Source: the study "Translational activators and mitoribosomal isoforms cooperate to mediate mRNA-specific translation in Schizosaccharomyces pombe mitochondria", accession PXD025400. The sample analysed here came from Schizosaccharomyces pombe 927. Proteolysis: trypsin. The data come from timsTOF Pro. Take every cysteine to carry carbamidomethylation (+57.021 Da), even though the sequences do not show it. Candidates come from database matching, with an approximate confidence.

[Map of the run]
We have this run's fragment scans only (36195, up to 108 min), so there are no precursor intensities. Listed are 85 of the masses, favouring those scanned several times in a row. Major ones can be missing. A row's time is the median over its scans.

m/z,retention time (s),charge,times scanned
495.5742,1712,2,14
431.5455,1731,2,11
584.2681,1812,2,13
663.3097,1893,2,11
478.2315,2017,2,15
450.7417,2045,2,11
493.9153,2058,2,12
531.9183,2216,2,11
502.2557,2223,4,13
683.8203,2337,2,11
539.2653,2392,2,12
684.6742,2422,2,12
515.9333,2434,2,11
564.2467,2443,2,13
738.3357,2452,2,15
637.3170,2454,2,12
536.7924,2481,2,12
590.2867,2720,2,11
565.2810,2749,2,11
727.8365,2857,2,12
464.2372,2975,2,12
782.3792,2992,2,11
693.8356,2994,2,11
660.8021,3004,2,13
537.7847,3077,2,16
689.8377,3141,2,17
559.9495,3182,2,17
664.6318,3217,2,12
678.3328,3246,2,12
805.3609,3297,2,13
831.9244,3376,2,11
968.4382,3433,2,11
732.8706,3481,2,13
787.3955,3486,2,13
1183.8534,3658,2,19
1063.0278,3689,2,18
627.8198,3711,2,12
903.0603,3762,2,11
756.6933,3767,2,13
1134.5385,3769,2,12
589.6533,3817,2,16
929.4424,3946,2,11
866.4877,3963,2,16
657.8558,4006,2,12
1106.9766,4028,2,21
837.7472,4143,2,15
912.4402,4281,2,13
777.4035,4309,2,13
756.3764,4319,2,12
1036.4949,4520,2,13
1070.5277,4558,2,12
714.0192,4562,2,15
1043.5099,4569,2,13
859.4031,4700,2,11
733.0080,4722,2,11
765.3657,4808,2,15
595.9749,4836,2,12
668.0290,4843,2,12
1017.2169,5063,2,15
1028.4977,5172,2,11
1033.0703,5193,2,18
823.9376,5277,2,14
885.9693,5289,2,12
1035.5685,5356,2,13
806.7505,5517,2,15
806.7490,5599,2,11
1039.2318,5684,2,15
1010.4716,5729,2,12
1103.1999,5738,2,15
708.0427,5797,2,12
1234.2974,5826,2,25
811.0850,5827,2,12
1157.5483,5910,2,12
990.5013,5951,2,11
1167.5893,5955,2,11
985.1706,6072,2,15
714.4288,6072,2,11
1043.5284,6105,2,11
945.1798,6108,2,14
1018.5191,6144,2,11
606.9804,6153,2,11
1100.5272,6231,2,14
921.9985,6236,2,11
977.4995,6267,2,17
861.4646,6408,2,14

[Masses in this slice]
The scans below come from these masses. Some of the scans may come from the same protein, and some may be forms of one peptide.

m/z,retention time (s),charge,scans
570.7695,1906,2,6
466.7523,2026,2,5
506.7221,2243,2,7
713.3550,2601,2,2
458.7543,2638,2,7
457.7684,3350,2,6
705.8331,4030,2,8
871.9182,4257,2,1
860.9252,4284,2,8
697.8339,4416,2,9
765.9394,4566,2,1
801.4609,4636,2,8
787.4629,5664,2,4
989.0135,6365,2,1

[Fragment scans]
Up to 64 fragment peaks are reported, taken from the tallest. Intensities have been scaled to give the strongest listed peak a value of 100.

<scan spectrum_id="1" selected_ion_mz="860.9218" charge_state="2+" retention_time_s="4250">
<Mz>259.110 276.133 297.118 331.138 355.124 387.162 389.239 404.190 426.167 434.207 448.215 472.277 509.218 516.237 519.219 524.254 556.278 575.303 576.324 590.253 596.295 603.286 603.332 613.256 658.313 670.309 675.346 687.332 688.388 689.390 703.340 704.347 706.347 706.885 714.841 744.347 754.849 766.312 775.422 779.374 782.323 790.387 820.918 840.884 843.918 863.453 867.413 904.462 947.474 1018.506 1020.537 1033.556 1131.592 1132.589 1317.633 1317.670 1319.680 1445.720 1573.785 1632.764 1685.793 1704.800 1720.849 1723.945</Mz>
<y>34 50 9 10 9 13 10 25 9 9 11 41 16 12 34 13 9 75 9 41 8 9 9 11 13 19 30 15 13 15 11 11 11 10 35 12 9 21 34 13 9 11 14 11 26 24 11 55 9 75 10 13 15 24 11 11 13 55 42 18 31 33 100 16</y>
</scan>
Candidate: FQQDALNESLGEIEK
Match confidence: 99%
Protein: ATP synthase subunit 4, mitochondrial (atp4, O94373)
Labelled peaks: {"y3": 389.239, "y5": 575.303, "y6": 688.388, "y7": 775.422, "y8": 904.462, "y9": 1018.506, "y10": 1131.592, "y12": 1317.670, "y13": 1445.720, "y14": 1573.785, "b2": 276.133, "b3": 404.190, "b4": 519.219, "b5": 590.253, "b6": 703.340, "y13-NH3 2+": 714.841, "b2-NH3": 259.110, "b3-NH3": 387.162, "a6": 675.346, "p": 1720.849}

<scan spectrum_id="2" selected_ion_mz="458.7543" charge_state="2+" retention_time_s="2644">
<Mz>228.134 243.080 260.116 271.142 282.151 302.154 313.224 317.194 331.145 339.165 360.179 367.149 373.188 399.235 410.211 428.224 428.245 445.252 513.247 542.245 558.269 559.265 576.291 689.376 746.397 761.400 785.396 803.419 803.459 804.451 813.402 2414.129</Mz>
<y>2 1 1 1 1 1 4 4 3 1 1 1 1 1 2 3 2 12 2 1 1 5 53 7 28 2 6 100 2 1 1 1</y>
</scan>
Candidate: IGGIMQAAR
Match confidence: 99%
Protein: ATP synthase subunit 4, mitochondrial (atp4, O94373)
Labelled peaks: {"y3": 317.194, "y4": 445.252, "y5": 576.291, "y6": 689.376, "y7": 746.397, "y8": 803.419, "b3": 228.134, "y4-NH3": 428.224, "y5-NH3": 559.265, "int(QAA)": 271.142, "int(GIM)": 302.154, "int(MQA)": 331.145, "int(IMQ)": 373.188}

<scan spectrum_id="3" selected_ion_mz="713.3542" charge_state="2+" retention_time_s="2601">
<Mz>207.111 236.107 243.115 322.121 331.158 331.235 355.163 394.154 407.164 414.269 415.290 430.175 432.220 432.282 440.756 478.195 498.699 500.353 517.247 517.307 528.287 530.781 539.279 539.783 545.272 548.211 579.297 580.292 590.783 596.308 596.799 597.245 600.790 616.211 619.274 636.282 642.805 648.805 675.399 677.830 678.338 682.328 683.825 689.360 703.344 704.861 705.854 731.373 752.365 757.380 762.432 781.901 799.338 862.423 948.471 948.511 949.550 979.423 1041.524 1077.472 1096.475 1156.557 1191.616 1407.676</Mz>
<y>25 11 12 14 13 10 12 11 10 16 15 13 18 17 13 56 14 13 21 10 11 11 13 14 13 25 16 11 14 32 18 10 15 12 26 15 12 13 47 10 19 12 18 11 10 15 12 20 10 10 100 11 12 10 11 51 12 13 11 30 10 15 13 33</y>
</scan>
Candidate: AYNEWSDKTIAK
Match confidence: 99%
Protein: ATP synthase subunit 4, mitochondrial (atp4, O94373)
Labelled peaks: {"y3": 331.235, "y4": 432.282, "y6": 675.399, "y7": 762.432, "y8": 948.511, "y9 2+": 539.279, "y10": 1191.616, "y10 2+": 596.308, "y11 2+": 677.830, "b4": 478.195, "y4-H2O": 414.269, "b9-H2O": 1077.472, "a2": 207.111, "int(NEW)": 430.175, "y9 2+ 13C": 539.783}

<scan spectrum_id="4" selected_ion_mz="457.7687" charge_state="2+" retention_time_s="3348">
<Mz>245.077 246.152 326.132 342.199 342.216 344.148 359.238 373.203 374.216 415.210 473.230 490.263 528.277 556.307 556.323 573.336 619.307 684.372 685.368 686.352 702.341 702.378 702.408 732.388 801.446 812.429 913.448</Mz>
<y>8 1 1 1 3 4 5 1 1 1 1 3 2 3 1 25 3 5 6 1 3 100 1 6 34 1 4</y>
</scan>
Candidate: LVEDVLAR
Match confidence: 99%
Protein: ATP synthase subunit 4, mitochondrial (atp4, O94373)
Labelled peaks: {"y2": 246.152, "y3": 359.238, "y5": 573.336, "y6": 702.378, "y7": 801.446, "b3": 342.199, "b5": 556.307, "y3-NH3": 342.216, "y6-H2O": 684.372, "int(ED)": 245.077, "int(VED-H2O)": 326.132, "int(VED)": 344.148}

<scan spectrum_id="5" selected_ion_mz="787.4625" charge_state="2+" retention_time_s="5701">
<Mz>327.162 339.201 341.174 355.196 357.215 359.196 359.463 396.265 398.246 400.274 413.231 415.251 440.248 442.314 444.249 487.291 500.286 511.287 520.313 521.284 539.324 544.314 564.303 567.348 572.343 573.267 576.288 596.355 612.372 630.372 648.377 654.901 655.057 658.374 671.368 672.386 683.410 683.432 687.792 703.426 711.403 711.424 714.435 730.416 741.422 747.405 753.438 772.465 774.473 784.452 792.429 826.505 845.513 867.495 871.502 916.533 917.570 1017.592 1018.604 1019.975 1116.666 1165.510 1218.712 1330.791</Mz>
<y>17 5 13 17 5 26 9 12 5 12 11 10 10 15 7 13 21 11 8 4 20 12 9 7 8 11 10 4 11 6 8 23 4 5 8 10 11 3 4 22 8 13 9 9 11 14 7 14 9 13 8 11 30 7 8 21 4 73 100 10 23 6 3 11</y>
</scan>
Candidate: SGVLTVTAAALATAISK
Match confidence: 99%
Protein: ATP synthase subunit 4, mitochondrial (atp4, O94373)
Labelled peaks: {"y7": 703.426, "y8": 774.473, "y9": 845.513, "y10": 916.533, "y11": 1017.592, "y12": 1116.666, "y14": 1330.791, "b4": 357.215, "b7": 658.374, "b10": 871.502, "y6-H2O": 572.343, "y11-H2O 2+": 500.286, "b4-H2O": 339.201, "b5-H2O": 440.248, "b6-H2O": 539.324, "b8-H2O": 711.403}

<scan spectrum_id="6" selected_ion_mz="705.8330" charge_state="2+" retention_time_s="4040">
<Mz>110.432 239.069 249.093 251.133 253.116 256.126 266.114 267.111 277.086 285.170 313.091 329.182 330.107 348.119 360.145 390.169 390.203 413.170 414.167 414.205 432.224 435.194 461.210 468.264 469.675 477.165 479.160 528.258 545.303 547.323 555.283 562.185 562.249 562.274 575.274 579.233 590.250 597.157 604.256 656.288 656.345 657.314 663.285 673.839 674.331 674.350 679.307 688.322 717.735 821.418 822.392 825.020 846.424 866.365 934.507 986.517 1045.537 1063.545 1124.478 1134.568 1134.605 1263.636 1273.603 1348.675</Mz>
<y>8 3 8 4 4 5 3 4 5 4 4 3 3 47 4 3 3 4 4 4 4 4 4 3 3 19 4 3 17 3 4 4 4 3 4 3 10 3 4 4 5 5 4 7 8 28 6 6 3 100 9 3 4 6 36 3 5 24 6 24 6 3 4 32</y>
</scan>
Candidate: M(ox)EAEIFELEQR
Match confidence: 99%
Protein: ATP synthase subunit 4, mitochondrial (atp4, O94373)
Labelled peaks: {"y3": 432.224, "y4": 545.303, "y5": 674.350, "y6": 821.418, "y7": 934.507, "y8": 1063.545, "y9": 1134.568, "y10": 1263.636, "b2": 277.086, "b3": 348.119, "b4": 477.165, "b5": 590.250, "b7": 866.365, "y2-H2O": 285.170, "y3-H2O": 414.205, "y5-H2O": 656.345, "y5-NH3": 657.314, "y8-H2O": 1045.537, "b3-H2O": 330.107, "b4-CH4SO": 413.170, "a2": 249.093, "p-CH4SO 2+": 673.839, "int(EIF)": 390.203}

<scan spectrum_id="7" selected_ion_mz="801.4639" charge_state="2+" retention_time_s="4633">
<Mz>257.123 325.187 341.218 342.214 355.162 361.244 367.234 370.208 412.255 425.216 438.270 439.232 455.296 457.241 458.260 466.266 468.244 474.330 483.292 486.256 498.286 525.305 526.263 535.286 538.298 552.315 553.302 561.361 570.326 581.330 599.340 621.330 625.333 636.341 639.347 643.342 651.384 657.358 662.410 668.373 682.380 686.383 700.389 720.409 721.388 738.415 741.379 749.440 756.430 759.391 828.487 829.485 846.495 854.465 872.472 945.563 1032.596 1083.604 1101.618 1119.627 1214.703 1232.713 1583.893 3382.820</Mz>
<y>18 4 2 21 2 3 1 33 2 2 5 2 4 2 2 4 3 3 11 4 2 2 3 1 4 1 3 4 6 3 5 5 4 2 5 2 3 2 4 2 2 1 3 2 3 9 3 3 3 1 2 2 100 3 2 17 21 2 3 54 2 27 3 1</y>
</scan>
Candidate: AANIISSVPSTSLLTK
Match confidence: 99%
Protein: ATP synthase subunit 4, mitochondrial (atp4, O94373)
Labelled peaks: {"y3": 361.244, "y4": 474.330, "y5": 561.361, "y6": 662.410, "y7": 749.440, "y8": 846.495, "y9": 945.563, "y10": 1032.596, "y11": 1119.627, "y12": 1232.713, "b3": 257.123, "b4": 370.208, "b5": 483.292, "b6": 570.326, "b7": 657.358, "b8": 756.430, "y8-H2O": 828.487, "y11-H2O": 1101.618, "y12-H2O": 1214.703, "b5-NH3": 466.266, "b6-H2O": 552.315, "b6-NH3": 553.302, "b7-H2O": 639.347, "b8-H2O": 738.415, "a4": 342.214, "a5": 455.296, "int(NII)": 341.218, "int(ANII)": 412.255, "int(PSTSL)": 486.256, "int(PSTSLL)": 599.340}

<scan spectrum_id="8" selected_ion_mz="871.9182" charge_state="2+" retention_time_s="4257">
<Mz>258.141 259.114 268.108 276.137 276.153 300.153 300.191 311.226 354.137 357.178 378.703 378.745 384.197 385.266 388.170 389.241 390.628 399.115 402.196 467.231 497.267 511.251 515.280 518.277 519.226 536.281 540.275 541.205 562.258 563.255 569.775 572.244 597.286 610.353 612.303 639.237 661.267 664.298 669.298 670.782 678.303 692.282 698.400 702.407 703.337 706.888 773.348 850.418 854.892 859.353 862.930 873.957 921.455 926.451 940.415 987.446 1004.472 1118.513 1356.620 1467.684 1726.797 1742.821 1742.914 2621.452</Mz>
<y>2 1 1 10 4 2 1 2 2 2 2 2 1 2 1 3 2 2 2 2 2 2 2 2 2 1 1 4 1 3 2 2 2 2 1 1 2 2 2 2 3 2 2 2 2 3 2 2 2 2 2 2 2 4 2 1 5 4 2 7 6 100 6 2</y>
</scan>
Against scan 1, this peptide measures about 21.99 Da heavier. Recurring here: that scan's b2, b4, b6 and y3. Moved by the same mass: that scan's y8 to 926.451.
Candidate: FQQDALNESLGEIEK with a sodium ion in place of a proton (+21.982 Da) (unlocalised)
Match confidence: 90%
Protein: ATP synthase subunit 4, mitochondrial (atp4, O94373)
Labelled peaks: {"y2": 276.153, "y3": 389.241, "y4": 518.277, "y8": 926.451, "b2": 276.137, "b4": 519.226, "b6": 703.337, "b13": 1467.684, "y2-H2O": 258.141, "b2-NH3": 259.114, "b5-H2O": 572.244, "p-H2O 2+": 862.930, "p": 1742.821}

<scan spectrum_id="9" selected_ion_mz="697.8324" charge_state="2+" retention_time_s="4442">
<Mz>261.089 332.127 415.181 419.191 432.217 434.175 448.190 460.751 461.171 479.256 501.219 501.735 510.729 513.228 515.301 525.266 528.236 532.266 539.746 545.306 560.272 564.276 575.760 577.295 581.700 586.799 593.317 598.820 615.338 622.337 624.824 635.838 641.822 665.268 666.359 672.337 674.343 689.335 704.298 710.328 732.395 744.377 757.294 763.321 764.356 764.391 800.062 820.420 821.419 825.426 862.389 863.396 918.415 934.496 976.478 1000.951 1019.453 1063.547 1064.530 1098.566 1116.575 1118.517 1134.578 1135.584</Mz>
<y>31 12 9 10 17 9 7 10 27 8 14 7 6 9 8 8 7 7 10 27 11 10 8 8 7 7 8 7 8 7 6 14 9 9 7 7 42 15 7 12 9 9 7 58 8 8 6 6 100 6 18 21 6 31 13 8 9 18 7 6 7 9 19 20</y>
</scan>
Relative to scan 6, the neutral mass is about 16.00 Da lighter. The peaks in common include that scan's y3, y4, y5, y6, y7, y8 and y9. Moved by the same mass: that scan's b2 to 261.089, b3 to 332.127, b4 to 461.171.
Candidate: MEAEIFELEQR
Match confidence: 99%
Protein: ATP synthase subunit 4, mitochondrial (atp4, O94373)
Labelled peaks: {"y3": 432.217, "y4": 545.306, "y5": 674.343, "y6": 821.419, "y7": 934.496, "y8": 1063.547, "y8 2+": 532.266, "y9": 1134.578, "b2": 261.089, "b3": 332.127, "b4": 461.171, "y9-H2O": 1116.575, "p-NH3 2+": 689.335, "y9 13C": 1135.584}

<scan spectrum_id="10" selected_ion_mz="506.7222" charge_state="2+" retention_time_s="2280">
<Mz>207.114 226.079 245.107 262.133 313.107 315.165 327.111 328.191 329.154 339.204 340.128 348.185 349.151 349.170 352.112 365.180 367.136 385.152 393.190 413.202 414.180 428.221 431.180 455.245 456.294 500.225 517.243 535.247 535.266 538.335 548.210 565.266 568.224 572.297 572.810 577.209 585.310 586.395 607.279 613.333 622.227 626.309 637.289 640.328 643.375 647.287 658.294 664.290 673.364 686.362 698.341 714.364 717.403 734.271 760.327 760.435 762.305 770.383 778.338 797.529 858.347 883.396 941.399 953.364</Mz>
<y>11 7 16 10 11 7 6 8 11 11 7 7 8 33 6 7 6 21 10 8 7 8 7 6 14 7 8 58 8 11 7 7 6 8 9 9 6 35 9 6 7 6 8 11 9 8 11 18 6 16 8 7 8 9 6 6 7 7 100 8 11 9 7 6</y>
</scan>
Against scan 3, the neutral mass is about 413.26 Da lighter. Shifted by that mass: that scan's y7 to 349.170 (y3 here), y8 to 535.247 (y4 here), y10 to 778.338 (y6 here).
Candidate: AYNEWSDK
Match confidence: 99%
Protein: ATP synthase subunit 4, mitochondrial (atp4, O94373)
Labelled peaks: {"y3": 349.170, "y4": 535.247, "y5": 664.290, "y6": 778.338, "y7": 941.399, "b3": 349.151, "y4-H2O": 517.243, "y6-H2O": 760.327, "b6-NH3": 734.271, "a2": 207.114}

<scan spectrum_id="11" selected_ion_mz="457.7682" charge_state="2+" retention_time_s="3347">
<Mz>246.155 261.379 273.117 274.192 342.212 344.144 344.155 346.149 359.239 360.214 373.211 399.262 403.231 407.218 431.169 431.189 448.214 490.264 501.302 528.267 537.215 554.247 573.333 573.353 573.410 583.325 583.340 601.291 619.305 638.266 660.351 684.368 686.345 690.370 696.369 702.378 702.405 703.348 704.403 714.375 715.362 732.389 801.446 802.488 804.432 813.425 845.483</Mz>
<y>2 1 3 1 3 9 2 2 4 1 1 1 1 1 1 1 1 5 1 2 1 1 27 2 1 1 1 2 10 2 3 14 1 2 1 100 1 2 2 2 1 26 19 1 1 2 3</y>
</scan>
The same precursor as scan 4 and at about the same time. Shared peaks include that scan's y2, y3, y5, y6 and y7.
Candidate: LVEDVLAR
Match confidence: 99%
Protein: ATP synthase subunit 4, mitochondrial (atp4, O94373)
Labelled peaks: {"y2": 246.155, "y3": 359.239, "y5": 573.333, "y6": 702.378, "y7": 801.446, "y3-NH3": 342.212, "y6-H2O": 684.368, "int(VED)": 344.144}
Further peaks fit a co-eluting peptide: AILESLDR (2+), giving y3 403.231, y4 490.264, y5 619.305, y6 732.389

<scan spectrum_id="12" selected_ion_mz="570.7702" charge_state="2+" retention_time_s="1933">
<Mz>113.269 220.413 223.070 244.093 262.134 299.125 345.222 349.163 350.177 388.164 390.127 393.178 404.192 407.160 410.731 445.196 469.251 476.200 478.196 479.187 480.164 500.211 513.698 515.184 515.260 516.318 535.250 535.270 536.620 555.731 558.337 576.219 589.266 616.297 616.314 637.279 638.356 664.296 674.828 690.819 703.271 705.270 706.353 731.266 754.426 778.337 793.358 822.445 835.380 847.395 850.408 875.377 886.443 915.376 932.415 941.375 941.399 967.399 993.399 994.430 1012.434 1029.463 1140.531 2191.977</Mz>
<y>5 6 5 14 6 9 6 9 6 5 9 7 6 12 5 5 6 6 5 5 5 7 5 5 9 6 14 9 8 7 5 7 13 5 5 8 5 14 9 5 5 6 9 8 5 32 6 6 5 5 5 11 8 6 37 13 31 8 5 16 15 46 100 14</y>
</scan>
Relative to scan 10, the neutral mass is about 128.10 Da heavier. The peaks in common include that scan's y4, y5, y6 and y7.
Candidate: KAYNEWSDK
Match confidence: 99%
Protein: ATP synthase subunit 4, mitochondrial (atp4, O94373)
Labelled peaks: {"y4": 535.250, "y5": 664.296, "y6": 778.337, "y7": 941.399, "y8": 1012.434, "b8": 994.430, "b5-NH3": 589.266, "p": 1140.531}

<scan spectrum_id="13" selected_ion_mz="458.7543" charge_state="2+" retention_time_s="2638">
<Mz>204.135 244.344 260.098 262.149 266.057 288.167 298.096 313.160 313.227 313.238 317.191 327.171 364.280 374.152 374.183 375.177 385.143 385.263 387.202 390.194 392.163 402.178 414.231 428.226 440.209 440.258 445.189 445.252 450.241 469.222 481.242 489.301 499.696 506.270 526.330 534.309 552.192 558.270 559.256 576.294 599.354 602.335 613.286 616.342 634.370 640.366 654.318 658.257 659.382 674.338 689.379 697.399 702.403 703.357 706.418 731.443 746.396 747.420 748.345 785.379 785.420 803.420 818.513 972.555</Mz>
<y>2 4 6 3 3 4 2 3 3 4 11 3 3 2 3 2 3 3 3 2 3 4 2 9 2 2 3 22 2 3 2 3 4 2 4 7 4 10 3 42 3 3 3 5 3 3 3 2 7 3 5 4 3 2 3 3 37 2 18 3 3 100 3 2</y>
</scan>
The same precursor as scan 2 and at about the same time. Shared peaks include that scan's y3, y4, y5, y6, y7 and y8.
Candidate: IGGIMQAAR
Match confidence: 99%
Protein: ATP synthase subunit 4, mitochondrial (atp4, O94373)
Labelled peaks: {"y3": 317.191, "y4": 445.252, "y5": 576.294, "y6": 689.379, "y7": 746.396, "y8": 803.420, "y4-NH3": 428.226, "y5-NH3": 559.256, "b7-NH3": 654.318, "p-NH3 2+": 450.241, "int(MQAA)": 402.178}

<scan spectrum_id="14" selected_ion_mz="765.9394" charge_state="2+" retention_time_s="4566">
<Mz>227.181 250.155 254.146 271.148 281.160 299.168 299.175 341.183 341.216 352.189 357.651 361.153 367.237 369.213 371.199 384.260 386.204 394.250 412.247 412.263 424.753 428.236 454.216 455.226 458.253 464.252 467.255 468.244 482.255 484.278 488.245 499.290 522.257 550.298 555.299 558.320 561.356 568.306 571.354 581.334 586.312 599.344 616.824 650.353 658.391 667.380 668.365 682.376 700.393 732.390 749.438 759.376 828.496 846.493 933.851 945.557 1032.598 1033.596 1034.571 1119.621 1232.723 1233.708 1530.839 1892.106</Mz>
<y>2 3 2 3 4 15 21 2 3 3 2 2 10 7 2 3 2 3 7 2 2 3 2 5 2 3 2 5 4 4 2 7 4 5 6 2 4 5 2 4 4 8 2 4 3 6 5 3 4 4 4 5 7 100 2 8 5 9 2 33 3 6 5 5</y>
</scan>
Against scan 7, the neutral mass is about 71.05 Da lighter. The peaks in common include scan 7's y5, y7, y8, y9, y10, y11 and y12. Shifted by that mass: scan 7's b4 to 299.168 (b3 here), b6 to 499.290 (b5 here), b7 to 586.312 (b6 here).
Candidate: ANIISSVPSTSLLTK
Match confidence: 99%
Protein: ATP synthase subunit 4, mitochondrial (atp4, O94373)
Labelled peaks: {"y5": 561.356, "y7": 749.438, "y8": 846.493, "y9": 945.557, "y10": 1032.598, "y11": 1119.621, "y12": 1232.723, "b3": 299.168, "b4": 412.263, "b5": 499.290, "b6": 586.312, "y8-H2O": 828.496, "b3-H2O": 281.160, "b4-H2O": 394.250, "b5-NH3": 482.255, "b6-H2O": 568.306, "b7-H2O": 667.380, "b7-NH3": 668.365, "a4": 384.260, "a6": 558.320, "int(NII)": 341.216}

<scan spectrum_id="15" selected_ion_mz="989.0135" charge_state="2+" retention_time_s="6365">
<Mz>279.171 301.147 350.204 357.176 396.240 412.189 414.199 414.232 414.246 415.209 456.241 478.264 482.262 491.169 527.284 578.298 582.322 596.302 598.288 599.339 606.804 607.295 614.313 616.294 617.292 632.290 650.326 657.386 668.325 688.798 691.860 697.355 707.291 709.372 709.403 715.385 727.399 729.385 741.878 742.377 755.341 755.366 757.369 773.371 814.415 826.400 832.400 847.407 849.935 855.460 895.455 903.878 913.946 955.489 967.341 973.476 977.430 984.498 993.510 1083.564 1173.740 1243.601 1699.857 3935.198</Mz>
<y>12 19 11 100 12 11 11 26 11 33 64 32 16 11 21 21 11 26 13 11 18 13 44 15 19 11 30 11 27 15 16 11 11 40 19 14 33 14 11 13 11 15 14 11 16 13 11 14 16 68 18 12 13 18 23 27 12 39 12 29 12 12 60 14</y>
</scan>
Candidate: IDQVASLQEVESVTQALF
Match confidence: 99%
Protein: ATP synthase subunit 4, mitochondrial (atp4, O94373)
Labelled peaks: {"y2": 279.171, "y3": 350.204, "y4": 478.264, "y9": 993.510, "b3": 357.176, "b4": 456.241, "b5": 527.284, "b6": 614.313, "b7": 727.399, "b8": 855.460, "b9": 984.498, "b10": 1083.564, "b6-H2O": 596.302, "int(DQVA)": 414.199, "int(TQAL)": 414.232}

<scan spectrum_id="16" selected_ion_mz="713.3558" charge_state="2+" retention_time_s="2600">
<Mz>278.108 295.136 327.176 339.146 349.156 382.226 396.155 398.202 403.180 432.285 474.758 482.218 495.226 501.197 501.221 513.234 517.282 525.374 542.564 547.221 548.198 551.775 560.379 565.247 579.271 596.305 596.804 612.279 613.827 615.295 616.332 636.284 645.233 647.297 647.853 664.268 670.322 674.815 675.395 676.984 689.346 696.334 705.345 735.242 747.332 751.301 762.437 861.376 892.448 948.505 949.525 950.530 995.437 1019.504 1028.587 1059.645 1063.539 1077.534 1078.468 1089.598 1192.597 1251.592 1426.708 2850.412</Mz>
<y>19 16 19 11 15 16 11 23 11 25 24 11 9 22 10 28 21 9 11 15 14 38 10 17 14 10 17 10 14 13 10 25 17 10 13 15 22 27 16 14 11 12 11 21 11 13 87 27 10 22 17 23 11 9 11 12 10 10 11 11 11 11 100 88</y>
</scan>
Same precursor as scan 3 and at about the same time. Recurring here: that scan's y4, y6, y7, y8 and y10 2+.
Candidate: AYNEWSDKTIAK
Match confidence: 99%
Protein: ATP synthase subunit 4, mitochondrial (atp4, O94373)
Labelled peaks: {"y4": 432.285, "y5": 560.379, "y6": 675.395, "y7": 762.437, "y8": 948.505, "y8 2+": 474.758, "y10 2+": 596.305, "b3": 349.156, "b5": 664.268, "b6": 751.301, "b9-NH3": 1078.468}

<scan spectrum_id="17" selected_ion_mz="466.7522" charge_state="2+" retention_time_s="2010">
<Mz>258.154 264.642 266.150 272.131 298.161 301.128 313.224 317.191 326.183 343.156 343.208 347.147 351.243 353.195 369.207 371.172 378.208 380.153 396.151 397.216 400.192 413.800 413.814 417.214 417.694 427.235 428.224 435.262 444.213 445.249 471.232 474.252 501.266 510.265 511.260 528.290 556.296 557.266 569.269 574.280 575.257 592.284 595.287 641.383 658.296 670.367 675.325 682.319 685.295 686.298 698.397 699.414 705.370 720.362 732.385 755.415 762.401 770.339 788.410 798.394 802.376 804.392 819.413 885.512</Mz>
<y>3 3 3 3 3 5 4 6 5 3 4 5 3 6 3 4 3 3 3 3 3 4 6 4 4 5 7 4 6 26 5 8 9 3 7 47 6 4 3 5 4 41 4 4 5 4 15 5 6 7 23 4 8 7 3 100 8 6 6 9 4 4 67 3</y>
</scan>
Compared with scan 2, this peptide measures about 16.00 Da heavier. Recurring here: that scan's y3 and y4. Shifted by that mass: scan 2's y5 to 592.284, y6 to 705.370, y7 to 762.401, y8 to 819.413.
Candidate: IGGIM(ox)QAAR
Match confidence: 99%
Protein: ATP synthase subunit 4, mitochondrial (atp4, O94373)
Labelled peaks: {"y3": 317.191, "y4": 445.249, "y5": 592.284, "y6": 705.370, "y6 2+": 353.195, "y7": 762.401, "y8": 819.413, "y4-NH3": 428.224, "y5-CH4SO": 528.290, "y5-NH3": 575.257, "y7-CH4SO": 698.397, "y8-CH4SO": 755.415, "y8-NH3": 802.376}

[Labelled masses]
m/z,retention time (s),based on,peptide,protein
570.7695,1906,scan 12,KAYNEWSDK,atp4
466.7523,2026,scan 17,IGGIM(ox)QAAR,atp4
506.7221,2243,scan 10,AYNEWSDK,atp4
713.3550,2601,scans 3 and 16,AYNEWSDKTIAK,atp4
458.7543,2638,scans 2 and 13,IGGIMQAAR,atp4
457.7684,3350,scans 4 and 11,LVEDVLAR,atp4
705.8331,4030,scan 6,M(ox)EAEIFELEQR,atp4
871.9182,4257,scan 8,"FQQDALNESLGEIEK, carrying a sodium ion in place of a proton (+21.982 Da) at an undetermined site",atp4
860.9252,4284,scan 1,FQQDALNESLGEIEK,atp4
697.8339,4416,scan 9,MEAEIFELEQR,atp4
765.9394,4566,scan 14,ANIISSVPSTSLLTK,atp4
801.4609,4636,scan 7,AANIISSVPSTSLLTK,atp4
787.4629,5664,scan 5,SGVLTVTAAALATAISK,atp4
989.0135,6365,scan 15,IDQVASLQEVESVTQALF,atp4

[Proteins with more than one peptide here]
- Scans 1, 2, 3, 4, 5, 6, 7, 8, 9, 10, 11, 12, 13, 14, 15, 16 and 17: 11 peptides of ATP synthase subunit 4, mitochondrial (atp4, O94373). These scans cover residues 51-83, 111-132, 143-160, 169-179, 208-215 and 225-239 of its 244 residues.